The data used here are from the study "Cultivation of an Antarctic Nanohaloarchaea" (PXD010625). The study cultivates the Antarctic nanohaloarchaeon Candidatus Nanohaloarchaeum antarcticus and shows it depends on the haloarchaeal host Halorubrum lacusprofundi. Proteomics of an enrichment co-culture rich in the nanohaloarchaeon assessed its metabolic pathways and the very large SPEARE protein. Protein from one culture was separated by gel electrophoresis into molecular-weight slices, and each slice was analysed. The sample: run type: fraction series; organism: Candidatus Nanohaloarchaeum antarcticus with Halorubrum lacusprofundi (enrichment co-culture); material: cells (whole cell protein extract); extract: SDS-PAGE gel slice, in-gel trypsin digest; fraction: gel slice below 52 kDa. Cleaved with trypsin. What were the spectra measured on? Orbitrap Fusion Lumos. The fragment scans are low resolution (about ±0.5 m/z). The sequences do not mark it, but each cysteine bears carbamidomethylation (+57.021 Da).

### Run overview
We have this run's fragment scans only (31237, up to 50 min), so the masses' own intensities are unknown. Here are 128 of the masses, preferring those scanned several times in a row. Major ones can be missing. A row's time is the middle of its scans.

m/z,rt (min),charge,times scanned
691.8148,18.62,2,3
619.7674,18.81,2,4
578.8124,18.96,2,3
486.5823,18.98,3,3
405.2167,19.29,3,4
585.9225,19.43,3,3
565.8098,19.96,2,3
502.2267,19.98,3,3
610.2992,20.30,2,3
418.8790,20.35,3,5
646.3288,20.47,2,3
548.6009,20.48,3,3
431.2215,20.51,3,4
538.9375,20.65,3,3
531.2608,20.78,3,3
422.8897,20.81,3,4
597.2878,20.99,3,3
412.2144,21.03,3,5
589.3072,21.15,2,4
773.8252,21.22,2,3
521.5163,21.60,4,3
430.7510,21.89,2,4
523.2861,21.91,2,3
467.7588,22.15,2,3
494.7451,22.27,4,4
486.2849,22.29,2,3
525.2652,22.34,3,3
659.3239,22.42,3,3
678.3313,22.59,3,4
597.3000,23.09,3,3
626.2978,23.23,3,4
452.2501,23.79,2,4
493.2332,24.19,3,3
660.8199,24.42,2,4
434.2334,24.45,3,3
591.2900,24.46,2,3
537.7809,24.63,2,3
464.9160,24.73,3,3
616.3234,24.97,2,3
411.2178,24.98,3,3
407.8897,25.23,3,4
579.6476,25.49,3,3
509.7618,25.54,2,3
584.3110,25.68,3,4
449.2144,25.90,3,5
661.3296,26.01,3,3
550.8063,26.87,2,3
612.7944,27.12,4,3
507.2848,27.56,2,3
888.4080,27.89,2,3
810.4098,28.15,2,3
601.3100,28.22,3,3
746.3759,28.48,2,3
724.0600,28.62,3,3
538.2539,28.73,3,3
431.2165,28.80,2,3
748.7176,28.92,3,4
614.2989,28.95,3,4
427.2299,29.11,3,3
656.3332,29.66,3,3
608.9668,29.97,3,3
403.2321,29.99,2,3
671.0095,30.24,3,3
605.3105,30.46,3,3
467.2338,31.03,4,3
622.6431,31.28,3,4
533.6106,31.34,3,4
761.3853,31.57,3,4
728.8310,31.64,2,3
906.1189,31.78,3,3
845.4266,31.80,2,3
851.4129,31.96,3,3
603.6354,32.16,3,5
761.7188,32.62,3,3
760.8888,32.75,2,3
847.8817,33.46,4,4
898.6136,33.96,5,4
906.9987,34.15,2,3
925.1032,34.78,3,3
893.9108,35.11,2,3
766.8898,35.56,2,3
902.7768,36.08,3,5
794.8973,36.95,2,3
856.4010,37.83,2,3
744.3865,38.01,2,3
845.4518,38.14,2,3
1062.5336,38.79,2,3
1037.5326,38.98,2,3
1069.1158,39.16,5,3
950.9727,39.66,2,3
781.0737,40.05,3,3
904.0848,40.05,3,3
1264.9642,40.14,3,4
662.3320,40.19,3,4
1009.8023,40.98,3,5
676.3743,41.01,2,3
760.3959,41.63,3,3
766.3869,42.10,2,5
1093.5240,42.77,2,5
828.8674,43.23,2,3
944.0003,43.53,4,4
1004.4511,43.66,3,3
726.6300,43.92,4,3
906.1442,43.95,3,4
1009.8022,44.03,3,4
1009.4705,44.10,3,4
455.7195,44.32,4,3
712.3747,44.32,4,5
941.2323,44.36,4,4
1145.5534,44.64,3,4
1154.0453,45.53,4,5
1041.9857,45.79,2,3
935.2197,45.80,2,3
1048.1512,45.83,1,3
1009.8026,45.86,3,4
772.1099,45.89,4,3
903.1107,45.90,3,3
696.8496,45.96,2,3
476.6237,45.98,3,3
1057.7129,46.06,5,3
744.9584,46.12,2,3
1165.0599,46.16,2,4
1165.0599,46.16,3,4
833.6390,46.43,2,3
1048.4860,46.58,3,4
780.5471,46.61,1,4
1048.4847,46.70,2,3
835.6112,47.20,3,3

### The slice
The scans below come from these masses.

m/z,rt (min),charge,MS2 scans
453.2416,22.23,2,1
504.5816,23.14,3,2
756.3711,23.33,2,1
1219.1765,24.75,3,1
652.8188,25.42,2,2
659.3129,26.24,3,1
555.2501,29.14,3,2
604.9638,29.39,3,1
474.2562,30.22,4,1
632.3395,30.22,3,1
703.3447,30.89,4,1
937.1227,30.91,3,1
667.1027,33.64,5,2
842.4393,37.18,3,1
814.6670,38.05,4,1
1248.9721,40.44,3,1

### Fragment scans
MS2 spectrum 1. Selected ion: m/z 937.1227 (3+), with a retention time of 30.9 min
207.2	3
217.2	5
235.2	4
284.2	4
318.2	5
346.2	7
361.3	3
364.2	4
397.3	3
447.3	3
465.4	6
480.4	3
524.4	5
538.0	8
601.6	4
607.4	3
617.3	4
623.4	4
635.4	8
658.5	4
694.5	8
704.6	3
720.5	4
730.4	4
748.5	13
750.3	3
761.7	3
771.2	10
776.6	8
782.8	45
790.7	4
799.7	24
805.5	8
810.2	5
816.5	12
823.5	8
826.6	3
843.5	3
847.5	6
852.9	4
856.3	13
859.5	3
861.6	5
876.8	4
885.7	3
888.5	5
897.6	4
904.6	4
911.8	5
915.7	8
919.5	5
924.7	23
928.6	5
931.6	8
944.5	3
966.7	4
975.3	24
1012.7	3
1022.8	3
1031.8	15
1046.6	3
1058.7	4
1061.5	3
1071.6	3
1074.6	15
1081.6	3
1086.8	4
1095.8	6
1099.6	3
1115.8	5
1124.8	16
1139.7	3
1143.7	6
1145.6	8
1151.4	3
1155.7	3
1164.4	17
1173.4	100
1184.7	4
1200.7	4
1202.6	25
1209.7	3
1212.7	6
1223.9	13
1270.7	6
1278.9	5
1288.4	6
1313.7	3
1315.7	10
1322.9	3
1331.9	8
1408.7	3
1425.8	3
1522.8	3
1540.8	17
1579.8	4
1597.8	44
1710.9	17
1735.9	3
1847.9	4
Best candidate: FSETPGEITHLGPQLGAHNEAVYGER
How sure: 0.99
Peaks accounted for: 207.2 a2, 217.2 b2-18, 235.2 b2, 346.2 b3-18, 361.3 y3, 364.2 b3, 447.3 b4-18, 465.4 b4, 524.4 y4, 623.4 y5, 635.4 b12(2+), 694.5 y6, 771.2 y14(2+), 782.8 y22(3+), 799.7 y15(2+), 805.5 y7-18, 816.5 y23(3+), 823.5 y7, 843.5 b8-18, 856.3 y16(2+), 861.6 b8, 919.5 y8-18, 924.7 y17(2+), 931.6 prec-18(3+), 944.5 b9-18, 975.3 y18(2+), 1031.8 y19(2+), 1058.7 b20(2+), 1071.6 a10, 1074.6 y9, 1081.6 b10-18, 1099.6 b10, 1124.8 y21(2+), 1143.7 b22(2+), 1145.6 y10, 1173.4 y22(2+), 1202.6 y11, 1212.7 b11, 1223.9 y23(2+), 1288.4 y24(2+), 1315.7 y12, 1331.9 y25(2+), 1425.8 y13-18, 1522.8 y14-18, 1540.8 y14, 1597.8 y15, 1710.9 y16, 1735.9 b17, 1847.9 y17

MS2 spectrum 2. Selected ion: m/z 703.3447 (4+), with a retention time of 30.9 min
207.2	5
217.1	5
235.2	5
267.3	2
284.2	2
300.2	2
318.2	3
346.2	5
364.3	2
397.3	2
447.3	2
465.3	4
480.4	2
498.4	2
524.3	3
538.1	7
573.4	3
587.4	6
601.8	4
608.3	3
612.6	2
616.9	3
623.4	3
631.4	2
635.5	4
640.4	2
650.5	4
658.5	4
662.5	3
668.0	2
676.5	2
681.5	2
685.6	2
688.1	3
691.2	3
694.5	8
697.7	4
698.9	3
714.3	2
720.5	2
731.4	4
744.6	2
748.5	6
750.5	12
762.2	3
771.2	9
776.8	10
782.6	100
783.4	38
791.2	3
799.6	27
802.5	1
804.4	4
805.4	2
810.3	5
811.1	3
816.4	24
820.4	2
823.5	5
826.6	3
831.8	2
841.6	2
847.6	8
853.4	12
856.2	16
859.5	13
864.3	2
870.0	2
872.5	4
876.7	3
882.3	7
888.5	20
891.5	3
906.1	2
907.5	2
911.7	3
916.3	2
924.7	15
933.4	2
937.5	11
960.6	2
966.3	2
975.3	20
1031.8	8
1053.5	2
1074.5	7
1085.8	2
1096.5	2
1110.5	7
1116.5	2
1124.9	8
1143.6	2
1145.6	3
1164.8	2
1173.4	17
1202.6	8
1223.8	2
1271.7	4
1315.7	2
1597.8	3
Best candidate: FSETPGEITHLGPQLGAHNEAVYGER with an M+1 precursor
How sure: 0.99
Peaks accounted for: 207.2 a2, 217.1 b2-18, 235.2 b2, 346.2 b3-18, 447.3 b4-18, 465.3 b4, 524.3 y4, 573.4 y10(2+), 623.4 y5, 635.5 b12(2+), 658.5 y12(2+), 694.5 y6, 750.5 y21(3+), 771.2 y14(2+), 782.6 y22(3+), 799.6 y15(2+), 804.4 b15(2+), 816.4 y23(3+), 823.5 y7, 853.4 y24-18(3+), 856.2 y16(2+), 859.5 b17-18(2+) or y24(3+), 888.5 y25(3+), 924.7 y17(2+), 937.5 y8, 975.3 y18(2+), 1031.8 y19(2+), 1074.5 y9, 1124.9 y21(2+), 1145.6 y10, 1173.4 y22(2+), 1202.6 y11, 1223.8 y23(2+), 1315.7 y12, 1597.8 y15

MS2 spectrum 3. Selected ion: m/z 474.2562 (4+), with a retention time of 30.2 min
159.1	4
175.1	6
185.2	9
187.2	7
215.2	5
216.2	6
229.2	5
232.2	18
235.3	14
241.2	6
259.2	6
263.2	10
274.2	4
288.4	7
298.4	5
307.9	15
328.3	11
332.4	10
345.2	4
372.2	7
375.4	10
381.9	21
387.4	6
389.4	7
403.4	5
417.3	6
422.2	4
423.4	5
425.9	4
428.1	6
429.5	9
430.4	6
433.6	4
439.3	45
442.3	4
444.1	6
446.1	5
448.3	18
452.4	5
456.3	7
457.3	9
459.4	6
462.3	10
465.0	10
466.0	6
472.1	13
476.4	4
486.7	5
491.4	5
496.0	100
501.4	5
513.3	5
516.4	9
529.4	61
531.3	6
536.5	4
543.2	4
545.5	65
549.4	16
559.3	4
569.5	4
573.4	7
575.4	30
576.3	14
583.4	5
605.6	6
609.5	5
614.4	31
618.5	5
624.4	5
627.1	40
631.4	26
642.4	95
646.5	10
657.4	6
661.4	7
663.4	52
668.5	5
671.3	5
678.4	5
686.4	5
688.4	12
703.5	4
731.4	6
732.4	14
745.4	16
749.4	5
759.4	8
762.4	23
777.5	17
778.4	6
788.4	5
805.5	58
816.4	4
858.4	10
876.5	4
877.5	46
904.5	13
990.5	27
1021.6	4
Best candidate: VRTDGLYVLDVSKTDGR
How sure: 0.99
Peaks accounted for: 175.1 y1, 215.2 y2-17, 232.2 y2, 332.4 y6(2+), 381.9 y7(2+), 439.3 y8(2+), 448.3 y4, 496.0 y9(2+), 529.4 b5, 545.5 y10(2+), 559.3 y5-17, 576.3 y5, 614.4 a6, 627.1 y11(2+), 642.4 b6, 663.4 y6, 745.4 y7-17, 762.4 y7, 777.5 a7, 788.4 b7-17, 805.5 b7, 877.5 y8, 904.5 b8, 990.5 y9

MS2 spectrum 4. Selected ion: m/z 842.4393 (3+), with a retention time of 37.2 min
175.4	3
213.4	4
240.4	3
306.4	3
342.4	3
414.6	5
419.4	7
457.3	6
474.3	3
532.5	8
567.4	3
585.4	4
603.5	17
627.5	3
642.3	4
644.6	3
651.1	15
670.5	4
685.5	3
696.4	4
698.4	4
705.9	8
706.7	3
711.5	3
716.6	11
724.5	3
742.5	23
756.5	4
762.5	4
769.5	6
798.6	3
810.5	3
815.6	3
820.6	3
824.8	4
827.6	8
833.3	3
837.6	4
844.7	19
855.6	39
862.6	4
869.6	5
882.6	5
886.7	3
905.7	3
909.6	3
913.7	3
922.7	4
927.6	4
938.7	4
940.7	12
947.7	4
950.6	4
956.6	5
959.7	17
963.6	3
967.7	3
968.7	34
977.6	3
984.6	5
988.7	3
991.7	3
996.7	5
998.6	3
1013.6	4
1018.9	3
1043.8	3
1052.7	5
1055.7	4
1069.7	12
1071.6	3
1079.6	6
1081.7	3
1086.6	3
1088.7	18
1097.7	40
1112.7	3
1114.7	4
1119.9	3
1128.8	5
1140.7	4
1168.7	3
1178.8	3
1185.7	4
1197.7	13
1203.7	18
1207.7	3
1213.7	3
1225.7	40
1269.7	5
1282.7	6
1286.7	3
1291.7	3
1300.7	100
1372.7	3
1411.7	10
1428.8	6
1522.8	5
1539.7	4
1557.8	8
Best candidate: GLVSRNDLIEQPDEDQLALLMR
How sure: 0.99
Peaks accounted for: 175.4 y1, 306.4 y2, 419.4 y3, 532.5 y4, 603.5 y5, 627.5 b6, 651.1 y11(2+), 716.6 y6, 724.5 b7-18, 742.5 b7, 837.6 b8-18, 844.7 y7, 855.6 b8, 905.7 b16(2+), 940.7 a9, 959.7 y8, 968.7 b9, 1069.7 a10, 1088.7 y9, 1097.7 b10, 1128.8 y19(2+), 1185.7 y10-18, 1197.7 a11, 1203.7 y10, 1225.7 b11, 1300.7 y11, 1411.7 y12-17, 1428.8 y12

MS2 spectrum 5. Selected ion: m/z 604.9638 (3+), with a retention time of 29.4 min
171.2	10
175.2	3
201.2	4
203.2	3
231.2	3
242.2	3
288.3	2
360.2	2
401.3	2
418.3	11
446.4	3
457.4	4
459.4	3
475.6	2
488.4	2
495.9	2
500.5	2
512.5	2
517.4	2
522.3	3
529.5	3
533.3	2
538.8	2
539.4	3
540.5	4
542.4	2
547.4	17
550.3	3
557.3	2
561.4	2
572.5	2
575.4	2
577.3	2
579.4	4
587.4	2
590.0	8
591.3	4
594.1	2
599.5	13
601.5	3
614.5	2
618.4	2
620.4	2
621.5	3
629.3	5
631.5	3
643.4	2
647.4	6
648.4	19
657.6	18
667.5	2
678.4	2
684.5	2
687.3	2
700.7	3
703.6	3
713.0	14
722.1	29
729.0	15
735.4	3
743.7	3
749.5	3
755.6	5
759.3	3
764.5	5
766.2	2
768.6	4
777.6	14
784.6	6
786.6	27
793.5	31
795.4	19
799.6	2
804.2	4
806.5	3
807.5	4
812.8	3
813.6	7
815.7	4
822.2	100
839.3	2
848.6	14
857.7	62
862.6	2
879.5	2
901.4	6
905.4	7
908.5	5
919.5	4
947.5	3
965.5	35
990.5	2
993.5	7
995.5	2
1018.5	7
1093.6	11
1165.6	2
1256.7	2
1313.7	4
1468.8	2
Best candidate: unknown

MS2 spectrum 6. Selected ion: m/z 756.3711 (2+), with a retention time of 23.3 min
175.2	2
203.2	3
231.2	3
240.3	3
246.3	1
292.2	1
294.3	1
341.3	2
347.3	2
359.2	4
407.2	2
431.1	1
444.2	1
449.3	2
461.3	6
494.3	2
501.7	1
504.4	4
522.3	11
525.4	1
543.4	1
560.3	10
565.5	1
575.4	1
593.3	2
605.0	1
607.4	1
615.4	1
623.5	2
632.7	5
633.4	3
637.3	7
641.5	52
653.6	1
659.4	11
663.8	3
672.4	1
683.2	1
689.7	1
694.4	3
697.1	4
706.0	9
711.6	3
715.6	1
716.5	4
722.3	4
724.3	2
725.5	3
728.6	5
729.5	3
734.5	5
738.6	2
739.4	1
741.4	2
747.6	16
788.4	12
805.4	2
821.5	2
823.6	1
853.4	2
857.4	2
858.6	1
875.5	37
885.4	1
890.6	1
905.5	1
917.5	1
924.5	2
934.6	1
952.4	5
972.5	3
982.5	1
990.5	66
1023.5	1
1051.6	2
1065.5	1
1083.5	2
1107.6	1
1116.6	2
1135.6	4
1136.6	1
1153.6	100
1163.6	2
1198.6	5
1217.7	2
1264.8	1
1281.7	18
Best candidate: TEKYDSEVVNTAR
How sure: 0.99
Peaks accounted for: 175.2 y1, 203.2 a2, 231.2 b2, 359.2 b3, 461.3 y4, 504.4 b4-18, 522.3 b4, 560.3 y5, 637.3 b5, 641.5 y11(2+), 659.4 y6, 706.0 y12(2+), 747.6 prec-18(2+), 788.4 y7, 853.4 b7, 857.4 y8-18, 858.6 y8-18 13C, 875.5 y8, 952.4 b8, 972.5 y9-18, 990.5 y9, 1135.6 y10-18, 1136.6 y10-18 13C, 1153.6 y10, 1281.7 y11

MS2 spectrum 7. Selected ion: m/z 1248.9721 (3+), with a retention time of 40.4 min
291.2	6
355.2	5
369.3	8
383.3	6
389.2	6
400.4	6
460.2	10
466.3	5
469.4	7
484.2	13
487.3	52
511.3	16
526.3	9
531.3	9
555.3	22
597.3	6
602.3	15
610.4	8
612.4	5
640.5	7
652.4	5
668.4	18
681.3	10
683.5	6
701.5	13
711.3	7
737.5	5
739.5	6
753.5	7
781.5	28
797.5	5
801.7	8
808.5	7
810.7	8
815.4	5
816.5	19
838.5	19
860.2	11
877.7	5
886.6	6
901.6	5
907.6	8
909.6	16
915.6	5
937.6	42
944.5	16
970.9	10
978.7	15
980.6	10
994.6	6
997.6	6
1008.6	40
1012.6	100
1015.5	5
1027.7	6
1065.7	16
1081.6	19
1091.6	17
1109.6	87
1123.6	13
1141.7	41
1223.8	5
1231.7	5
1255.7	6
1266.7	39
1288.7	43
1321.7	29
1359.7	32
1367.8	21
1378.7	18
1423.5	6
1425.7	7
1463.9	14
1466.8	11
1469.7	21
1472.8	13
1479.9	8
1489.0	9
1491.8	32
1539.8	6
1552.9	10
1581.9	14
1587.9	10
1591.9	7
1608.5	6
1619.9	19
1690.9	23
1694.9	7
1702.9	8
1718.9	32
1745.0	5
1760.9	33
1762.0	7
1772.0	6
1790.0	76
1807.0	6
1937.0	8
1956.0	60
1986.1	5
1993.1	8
Best candidate: RDAPDLLGVATPDGLQVAPVGDDLAFEPVDVDPVGSK
How sure: 0.99
Peaks accounted for: 291.2 y3, 487.3 y5, 555.3 b5, 602.3 y6, 640.5 a6, 668.4 b6, 683.5 y7-18, 701.5 y7, 753.5 a7, 781.5 b7, 810.7 b16(2+), 816.5 y8, 838.5 b8, 860.2 b17(2+), 886.6 b18-18(2+), 909.6 a9, 915.6 y9, 937.6 b9, 944.5 b19(2+), 978.7 y19(2+), 980.6 a10, 994.6 y10-18, 1008.6 b10, 1012.6 y10, 1081.6 a11, 1091.6 b11-18, 1109.6 b11, 1123.6 y11-18, 1141.7 y11, 1288.7 y12, 1321.7 b13, 1359.7 y13, 1378.7 b14, 1463.9 a15, 1472.8 y14, 1491.8 b15, 1587.9 y15, 1591.9 a16, 1619.9 b16, 1690.9 a17, 1702.9 y16, 1718.9 b17, 1772.0 b18-18, 1790.0 b18, 1956.0 y19, 1986.1 b20

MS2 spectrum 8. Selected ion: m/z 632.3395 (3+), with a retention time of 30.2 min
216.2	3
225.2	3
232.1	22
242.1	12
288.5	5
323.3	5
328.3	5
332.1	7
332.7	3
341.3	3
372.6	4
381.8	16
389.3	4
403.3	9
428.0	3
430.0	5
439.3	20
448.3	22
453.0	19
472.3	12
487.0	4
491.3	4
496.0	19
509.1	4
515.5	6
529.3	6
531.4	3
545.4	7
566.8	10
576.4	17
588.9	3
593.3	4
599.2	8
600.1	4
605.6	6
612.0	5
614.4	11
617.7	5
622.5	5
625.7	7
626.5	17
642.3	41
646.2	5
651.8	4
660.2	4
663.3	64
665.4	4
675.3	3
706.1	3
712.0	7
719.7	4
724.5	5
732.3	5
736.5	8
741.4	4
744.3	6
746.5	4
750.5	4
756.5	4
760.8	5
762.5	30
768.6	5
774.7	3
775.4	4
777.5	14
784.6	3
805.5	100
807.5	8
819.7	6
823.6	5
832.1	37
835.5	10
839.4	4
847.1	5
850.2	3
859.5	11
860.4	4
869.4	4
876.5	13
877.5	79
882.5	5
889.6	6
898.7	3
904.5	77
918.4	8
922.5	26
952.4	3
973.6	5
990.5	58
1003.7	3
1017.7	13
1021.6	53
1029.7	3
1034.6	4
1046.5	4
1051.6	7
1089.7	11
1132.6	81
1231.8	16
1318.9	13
Best candidate: VRTDGLYVLDVSKTDGR with an M+1 precursor
How sure: 0.99
Peaks accounted for: 232.1 y2, 381.8 y7(2+), 403.3 b7(2+), 439.3 y8(2+), 448.3 y4, 453.0 b8(2+), 472.3 b4, 496.0 y9(2+), 529.3 b5, 545.4 y10(2+), 566.8 b10(2+), 576.4 y5, 614.4 a6, 642.3 b6, 663.3 y6, 712.0 y13(2+), 762.5 y7, 777.5 a7, 805.5 b7, 832.1 b15(2+), 859.5 y8-18, 860.4 y8-18 13C, 876.5 a8, 877.5 y8, 904.5 b8, 990.5 y9, 1017.7 b9, 1089.7 y10, 1132.6 b10, 1231.8 b11

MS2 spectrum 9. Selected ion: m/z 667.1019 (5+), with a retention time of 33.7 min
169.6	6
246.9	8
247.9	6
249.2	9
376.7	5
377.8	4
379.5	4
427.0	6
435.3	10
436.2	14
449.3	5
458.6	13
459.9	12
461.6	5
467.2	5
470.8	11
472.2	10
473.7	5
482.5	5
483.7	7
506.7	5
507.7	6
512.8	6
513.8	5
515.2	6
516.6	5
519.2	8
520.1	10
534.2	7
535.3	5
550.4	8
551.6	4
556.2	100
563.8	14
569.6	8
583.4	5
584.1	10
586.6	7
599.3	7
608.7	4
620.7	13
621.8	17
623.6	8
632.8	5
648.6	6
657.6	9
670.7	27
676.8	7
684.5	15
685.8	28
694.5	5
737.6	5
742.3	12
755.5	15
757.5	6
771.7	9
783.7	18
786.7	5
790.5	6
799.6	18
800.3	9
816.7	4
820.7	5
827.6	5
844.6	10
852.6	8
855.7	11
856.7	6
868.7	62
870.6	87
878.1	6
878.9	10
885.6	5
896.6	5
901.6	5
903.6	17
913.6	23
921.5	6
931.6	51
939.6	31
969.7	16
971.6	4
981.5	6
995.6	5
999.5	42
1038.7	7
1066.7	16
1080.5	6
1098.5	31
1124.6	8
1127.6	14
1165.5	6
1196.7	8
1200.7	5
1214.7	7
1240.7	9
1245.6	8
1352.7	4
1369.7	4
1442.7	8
Best candidate: unidentified

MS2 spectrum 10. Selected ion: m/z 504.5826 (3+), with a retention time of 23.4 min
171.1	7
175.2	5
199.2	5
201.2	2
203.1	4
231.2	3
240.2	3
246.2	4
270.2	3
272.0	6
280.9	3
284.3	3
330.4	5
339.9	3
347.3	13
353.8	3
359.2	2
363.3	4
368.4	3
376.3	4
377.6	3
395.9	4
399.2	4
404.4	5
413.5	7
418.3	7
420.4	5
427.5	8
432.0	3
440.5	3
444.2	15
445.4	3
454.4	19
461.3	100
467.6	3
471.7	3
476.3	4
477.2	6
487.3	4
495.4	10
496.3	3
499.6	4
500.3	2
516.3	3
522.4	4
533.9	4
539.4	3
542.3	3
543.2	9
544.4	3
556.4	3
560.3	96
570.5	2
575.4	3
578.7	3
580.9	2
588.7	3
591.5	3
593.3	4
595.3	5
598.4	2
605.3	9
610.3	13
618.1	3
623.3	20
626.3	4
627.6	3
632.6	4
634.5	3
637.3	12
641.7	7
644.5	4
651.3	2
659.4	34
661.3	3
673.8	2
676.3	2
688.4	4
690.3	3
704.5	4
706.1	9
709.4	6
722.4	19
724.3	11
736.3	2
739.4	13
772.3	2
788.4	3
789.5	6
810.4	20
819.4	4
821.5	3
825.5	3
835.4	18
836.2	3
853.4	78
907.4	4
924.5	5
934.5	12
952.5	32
Same neutral mass as scan 6, in a different charge state and at about the same time. The peaks in common include that scan's b7, b8, y1, y4, y5, y6, y7 and y12(2+).
Best candidate: TEKYDSEVVNTAR
How sure: 0.99
Peaks accounted for: 175.2 y1, 203.1 a2, 231.2 b2, 246.2 y2, 347.3 y3, 359.2 b3, 427.5 b7(2+), 444.2 y4-17, 445.4 y4-17 13C, 461.3 y4, 522.4 b4, 543.2 y5-17, 544.4 y5-17 13C, 560.3 y5, 637.3 b5, 659.4 y6, 706.1 y12(2+), 724.3 b6, 788.4 y7, 835.4 b7-18, 836.2 b7-18 13C, 853.4 b7, 934.5 b8-18, 952.5 b8

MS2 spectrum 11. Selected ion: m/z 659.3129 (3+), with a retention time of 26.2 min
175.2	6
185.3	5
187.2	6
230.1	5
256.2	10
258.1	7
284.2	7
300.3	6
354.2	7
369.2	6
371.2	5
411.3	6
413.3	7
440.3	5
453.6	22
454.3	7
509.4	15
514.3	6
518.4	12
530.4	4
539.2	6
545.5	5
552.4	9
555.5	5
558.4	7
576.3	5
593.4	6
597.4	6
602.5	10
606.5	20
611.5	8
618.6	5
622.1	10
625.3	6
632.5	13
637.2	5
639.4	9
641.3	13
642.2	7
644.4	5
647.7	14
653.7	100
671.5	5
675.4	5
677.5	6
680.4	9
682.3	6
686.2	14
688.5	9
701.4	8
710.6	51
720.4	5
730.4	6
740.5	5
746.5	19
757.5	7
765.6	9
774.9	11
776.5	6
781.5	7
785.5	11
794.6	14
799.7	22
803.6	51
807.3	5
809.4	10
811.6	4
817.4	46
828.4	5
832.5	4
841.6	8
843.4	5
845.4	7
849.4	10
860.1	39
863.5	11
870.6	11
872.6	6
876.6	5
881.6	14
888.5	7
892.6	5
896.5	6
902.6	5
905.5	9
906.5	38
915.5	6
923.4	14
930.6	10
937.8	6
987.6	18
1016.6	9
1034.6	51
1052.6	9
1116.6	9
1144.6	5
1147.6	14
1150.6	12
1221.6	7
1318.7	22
Best candidate: QELGETPADEPEKVYDR
How sure: 0.99
Peaks accounted for: 175.2 y1, 230.1 a2, 258.1 b2, 354.2 b3-17, 371.2 b3, 411.3 b4-17, 509.4 y8-18(2+), 518.4 y8(2+), 539.2 b5-18, 552.4 y4, 602.5 y10-18(2+), 611.5 y10(2+), 641.3 b6-17, 642.2 b6-17 13C, 653.7 prec-18(3+), 680.4 y5, 701.4 y12-18(2+), 710.6 y12(2+), 774.9 y13(2+), 794.6 y14-18(2+), 803.6 y14(2+), 809.4 y6, 860.1 y15(2+), 888.5 y7-18, 906.5 y7, 923.4 b9-18, 1150.6 y9, 1221.6 y10, 1318.7 y11

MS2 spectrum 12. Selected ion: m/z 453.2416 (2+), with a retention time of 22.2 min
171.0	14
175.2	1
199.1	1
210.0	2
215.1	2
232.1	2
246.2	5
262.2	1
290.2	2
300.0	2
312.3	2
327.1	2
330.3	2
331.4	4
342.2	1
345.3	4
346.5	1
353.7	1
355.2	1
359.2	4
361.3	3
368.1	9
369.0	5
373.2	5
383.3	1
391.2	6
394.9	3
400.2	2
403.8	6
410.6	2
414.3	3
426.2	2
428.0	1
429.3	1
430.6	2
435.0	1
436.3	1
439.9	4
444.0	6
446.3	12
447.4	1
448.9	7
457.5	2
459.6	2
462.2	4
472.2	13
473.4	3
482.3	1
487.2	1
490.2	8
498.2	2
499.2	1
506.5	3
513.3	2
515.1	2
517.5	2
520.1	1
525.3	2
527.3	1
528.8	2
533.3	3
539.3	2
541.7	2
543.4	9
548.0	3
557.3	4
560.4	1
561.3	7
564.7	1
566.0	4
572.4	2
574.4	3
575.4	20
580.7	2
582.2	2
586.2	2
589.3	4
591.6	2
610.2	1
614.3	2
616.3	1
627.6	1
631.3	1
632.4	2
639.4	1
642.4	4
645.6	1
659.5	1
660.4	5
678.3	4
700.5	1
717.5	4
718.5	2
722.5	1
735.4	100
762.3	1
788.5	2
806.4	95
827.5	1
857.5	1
Best candidate: VACETVVK
How sure: 0.99
Peaks accounted for: 171.0 b2, 246.2 y2, 345.3 y3, 368.1 y6(2+), 446.3 y4, 447.4 y4 13C, 543.4 b5-18, 557.3 y5-18, 561.3 b5, 575.4 y5, 642.4 b6-18, 660.4 b6, 735.4 y6, 788.5 y7-18, 806.4 y7

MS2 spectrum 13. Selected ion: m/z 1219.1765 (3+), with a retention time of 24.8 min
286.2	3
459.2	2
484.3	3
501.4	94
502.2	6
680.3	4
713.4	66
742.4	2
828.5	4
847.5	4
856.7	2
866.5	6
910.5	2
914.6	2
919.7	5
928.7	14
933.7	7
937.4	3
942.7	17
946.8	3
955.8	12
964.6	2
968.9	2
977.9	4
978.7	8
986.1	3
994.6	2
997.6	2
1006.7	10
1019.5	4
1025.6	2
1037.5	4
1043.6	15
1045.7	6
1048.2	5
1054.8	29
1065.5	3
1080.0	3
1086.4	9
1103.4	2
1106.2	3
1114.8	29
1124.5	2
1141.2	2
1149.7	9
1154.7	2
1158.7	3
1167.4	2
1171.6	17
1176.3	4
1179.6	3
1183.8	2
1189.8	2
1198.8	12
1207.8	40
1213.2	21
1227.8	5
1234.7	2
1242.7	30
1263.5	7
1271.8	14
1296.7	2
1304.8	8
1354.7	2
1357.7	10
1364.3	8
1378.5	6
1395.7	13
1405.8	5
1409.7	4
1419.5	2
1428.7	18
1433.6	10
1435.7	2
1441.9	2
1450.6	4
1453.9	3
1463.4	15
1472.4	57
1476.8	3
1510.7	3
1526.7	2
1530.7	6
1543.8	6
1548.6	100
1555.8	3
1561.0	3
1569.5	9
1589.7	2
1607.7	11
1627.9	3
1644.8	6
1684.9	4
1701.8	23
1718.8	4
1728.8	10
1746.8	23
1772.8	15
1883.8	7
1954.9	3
Best candidate: [Acetyl]-SGVDEGDETDRTEDPTHAGTDADAGANTDPDPQTR
How sure: 0.99
Peaks accounted for: 286.2 b3, 484.3 y4-17, 501.4 y4, 713.4 y6, 828.5 y7, 942.7 b17(2+) or y27(3+), 955.8 y19(2+), 977.9 b18(2+), 1006.7 b19(2+), 1043.6 y9, 1054.8 y21(2+), 1114.8 b21(2+) or y10, 1171.6 y11, 1198.8 b23-18(2+), 1207.8 b23(2+), 1213.2 prec-18(3+), 1242.7 y12, 1271.8 b25(2+), 1357.7 y13, 1364.3 b27(2+), 1428.7 y14, 1433.6 b13, 1463.4 b29-18(2+), 1472.4 b29(2+), 1530.7 b14-18, 1543.8 y15, 1548.6 b14, 1569.5 b31-18(2+) or b31-17(2+), 1644.8 y16, 1701.8 y17, 1728.8 b16-18, 1746.8 b16, 1772.8 y18, 1883.8 b17, 1954.9 b18

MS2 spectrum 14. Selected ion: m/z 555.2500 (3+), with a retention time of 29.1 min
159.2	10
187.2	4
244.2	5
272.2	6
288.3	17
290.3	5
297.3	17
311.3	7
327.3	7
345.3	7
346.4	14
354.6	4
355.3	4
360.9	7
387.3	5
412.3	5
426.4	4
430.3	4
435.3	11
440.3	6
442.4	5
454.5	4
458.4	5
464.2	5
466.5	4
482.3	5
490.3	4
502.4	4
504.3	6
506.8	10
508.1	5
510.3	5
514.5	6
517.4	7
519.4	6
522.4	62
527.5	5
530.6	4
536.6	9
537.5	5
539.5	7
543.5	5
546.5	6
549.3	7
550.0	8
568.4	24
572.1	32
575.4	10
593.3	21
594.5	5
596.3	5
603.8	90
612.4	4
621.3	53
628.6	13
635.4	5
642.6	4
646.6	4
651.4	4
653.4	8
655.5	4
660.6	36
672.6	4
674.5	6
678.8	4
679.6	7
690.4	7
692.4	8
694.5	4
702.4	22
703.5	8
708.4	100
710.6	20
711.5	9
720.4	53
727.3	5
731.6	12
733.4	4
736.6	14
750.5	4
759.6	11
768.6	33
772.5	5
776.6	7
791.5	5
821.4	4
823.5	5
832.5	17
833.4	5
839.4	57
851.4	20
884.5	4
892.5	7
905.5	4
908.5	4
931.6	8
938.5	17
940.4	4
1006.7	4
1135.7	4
Best candidate: unassigned

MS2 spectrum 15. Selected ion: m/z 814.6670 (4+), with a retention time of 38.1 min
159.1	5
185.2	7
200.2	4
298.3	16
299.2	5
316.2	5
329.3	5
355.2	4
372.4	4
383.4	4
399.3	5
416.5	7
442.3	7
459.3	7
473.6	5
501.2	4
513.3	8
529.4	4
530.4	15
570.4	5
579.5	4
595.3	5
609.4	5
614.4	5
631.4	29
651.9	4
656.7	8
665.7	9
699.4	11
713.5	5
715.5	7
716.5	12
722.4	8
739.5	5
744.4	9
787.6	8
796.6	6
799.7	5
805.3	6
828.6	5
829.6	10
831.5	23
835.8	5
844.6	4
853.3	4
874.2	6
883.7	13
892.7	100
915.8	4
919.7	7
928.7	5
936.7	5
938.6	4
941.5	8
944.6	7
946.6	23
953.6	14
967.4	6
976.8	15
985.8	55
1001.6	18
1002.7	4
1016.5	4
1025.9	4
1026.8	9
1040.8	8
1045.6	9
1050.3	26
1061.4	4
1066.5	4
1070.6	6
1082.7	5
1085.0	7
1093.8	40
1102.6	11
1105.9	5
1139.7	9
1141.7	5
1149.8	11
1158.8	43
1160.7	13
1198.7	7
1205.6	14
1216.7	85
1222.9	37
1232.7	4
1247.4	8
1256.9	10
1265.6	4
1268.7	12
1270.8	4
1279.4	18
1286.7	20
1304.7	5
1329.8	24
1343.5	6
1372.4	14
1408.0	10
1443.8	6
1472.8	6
Best candidate: AKELAGELEESEWPIRIVCVDSLTAHFR
How sure: 0.99
Peaks accounted for: 159.1 imm. W, 200.2 b2, 316.2 y5(2+), 329.3 b3, 459.3 y3, 530.4 y4, 570.4 b6, 614.4 y5-17, 631.4 y5, 699.4 b7, 744.4 y6, 831.5 y7, 883.7 y15-18(2+), 892.7 y15(2+), 941.5 b9, 946.6 y8, 985.8 y16(2+), 1045.6 y9, 1050.3 y17(2+), 1070.6 b10, 1093.8 y18(2+), 1139.7 b11-18, 1205.6 y10, 1222.9 y20(2+), 1256.9 b22(2+), 1268.7 b12-18, 1279.4 y21(2+), 1286.7 b12, 1372.4 y23(2+), 1408.0 y24(2+), 1472.8 b13

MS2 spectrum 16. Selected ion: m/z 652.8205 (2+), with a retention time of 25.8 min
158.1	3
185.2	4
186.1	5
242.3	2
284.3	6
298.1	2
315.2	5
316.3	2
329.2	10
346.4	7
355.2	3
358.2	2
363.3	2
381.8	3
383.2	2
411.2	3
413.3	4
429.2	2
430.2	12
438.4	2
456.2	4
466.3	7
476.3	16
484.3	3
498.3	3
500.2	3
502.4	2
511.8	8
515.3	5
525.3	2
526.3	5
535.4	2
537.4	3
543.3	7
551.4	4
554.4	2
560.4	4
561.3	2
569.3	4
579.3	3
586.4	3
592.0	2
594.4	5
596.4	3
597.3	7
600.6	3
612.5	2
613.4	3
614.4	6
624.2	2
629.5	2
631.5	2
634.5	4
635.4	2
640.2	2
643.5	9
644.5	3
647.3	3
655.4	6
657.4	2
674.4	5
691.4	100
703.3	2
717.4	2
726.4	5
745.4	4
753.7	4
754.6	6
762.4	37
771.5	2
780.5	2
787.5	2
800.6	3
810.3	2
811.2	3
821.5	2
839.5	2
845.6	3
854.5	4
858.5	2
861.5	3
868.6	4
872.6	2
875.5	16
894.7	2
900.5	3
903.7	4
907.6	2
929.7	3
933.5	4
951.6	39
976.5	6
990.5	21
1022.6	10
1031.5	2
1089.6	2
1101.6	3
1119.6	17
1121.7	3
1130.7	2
Best candidate: NAEDLAPGAHPGR
How sure: 0.99
Peaks accounted for: 186.1 b2, 298.1 b3-17, 315.2 b3, 329.2 y3, 413.3 b4-17, 430.2 b4, 466.3 y4, 515.3 a5, 525.3 b5-18, 526.3 b5-17, 537.4 y5, 543.3 b5, 594.4 y6, 597.3 b6-17, 614.4 b6, 643.5 prec-18(2+), 674.4 y7-17, 691.4 y7, 745.4 y8-17, 762.4 y8, 821.5 b9-18, 839.5 b9, 858.5 y9-17, 875.5 y9, 976.5 b10, 990.5 y10, 1101.6 y11-18, 1119.6 y11, 1130.7 b12

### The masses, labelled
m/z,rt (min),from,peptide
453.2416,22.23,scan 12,VACETVVK
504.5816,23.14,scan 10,TEKYDSEVVNTAR
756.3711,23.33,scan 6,TEKYDSEVVNTAR
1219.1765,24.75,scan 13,[Acetyl]-SGVDEGDETDRTEDPTHAGTDADAGANTDPDPQTR
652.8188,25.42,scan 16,NAEDLAPGAHPGR
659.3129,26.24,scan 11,QELGETPADEPEKVYDR
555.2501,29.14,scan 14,no label
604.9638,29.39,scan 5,no label
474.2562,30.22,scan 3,VRTDGLYVLDVSKTDGR
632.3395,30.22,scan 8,VRTDGLYVLDVSKTDGR with an M+1 precursor
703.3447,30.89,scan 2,FSETPGEITHLGPQLGAHNEAVYGER with an M+1 precursor
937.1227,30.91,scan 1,FSETPGEITHLGPQLGAHNEAVYGER
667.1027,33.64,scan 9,no label
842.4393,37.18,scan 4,GLVSRNDLIEQPDEDQLALLMR
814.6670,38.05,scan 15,AKELAGELEESEWPIRIVCVDSLTAHFR
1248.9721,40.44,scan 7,RDAPDLLGVATPDGLQVAPVGDDLAFEPVDVDPVGSK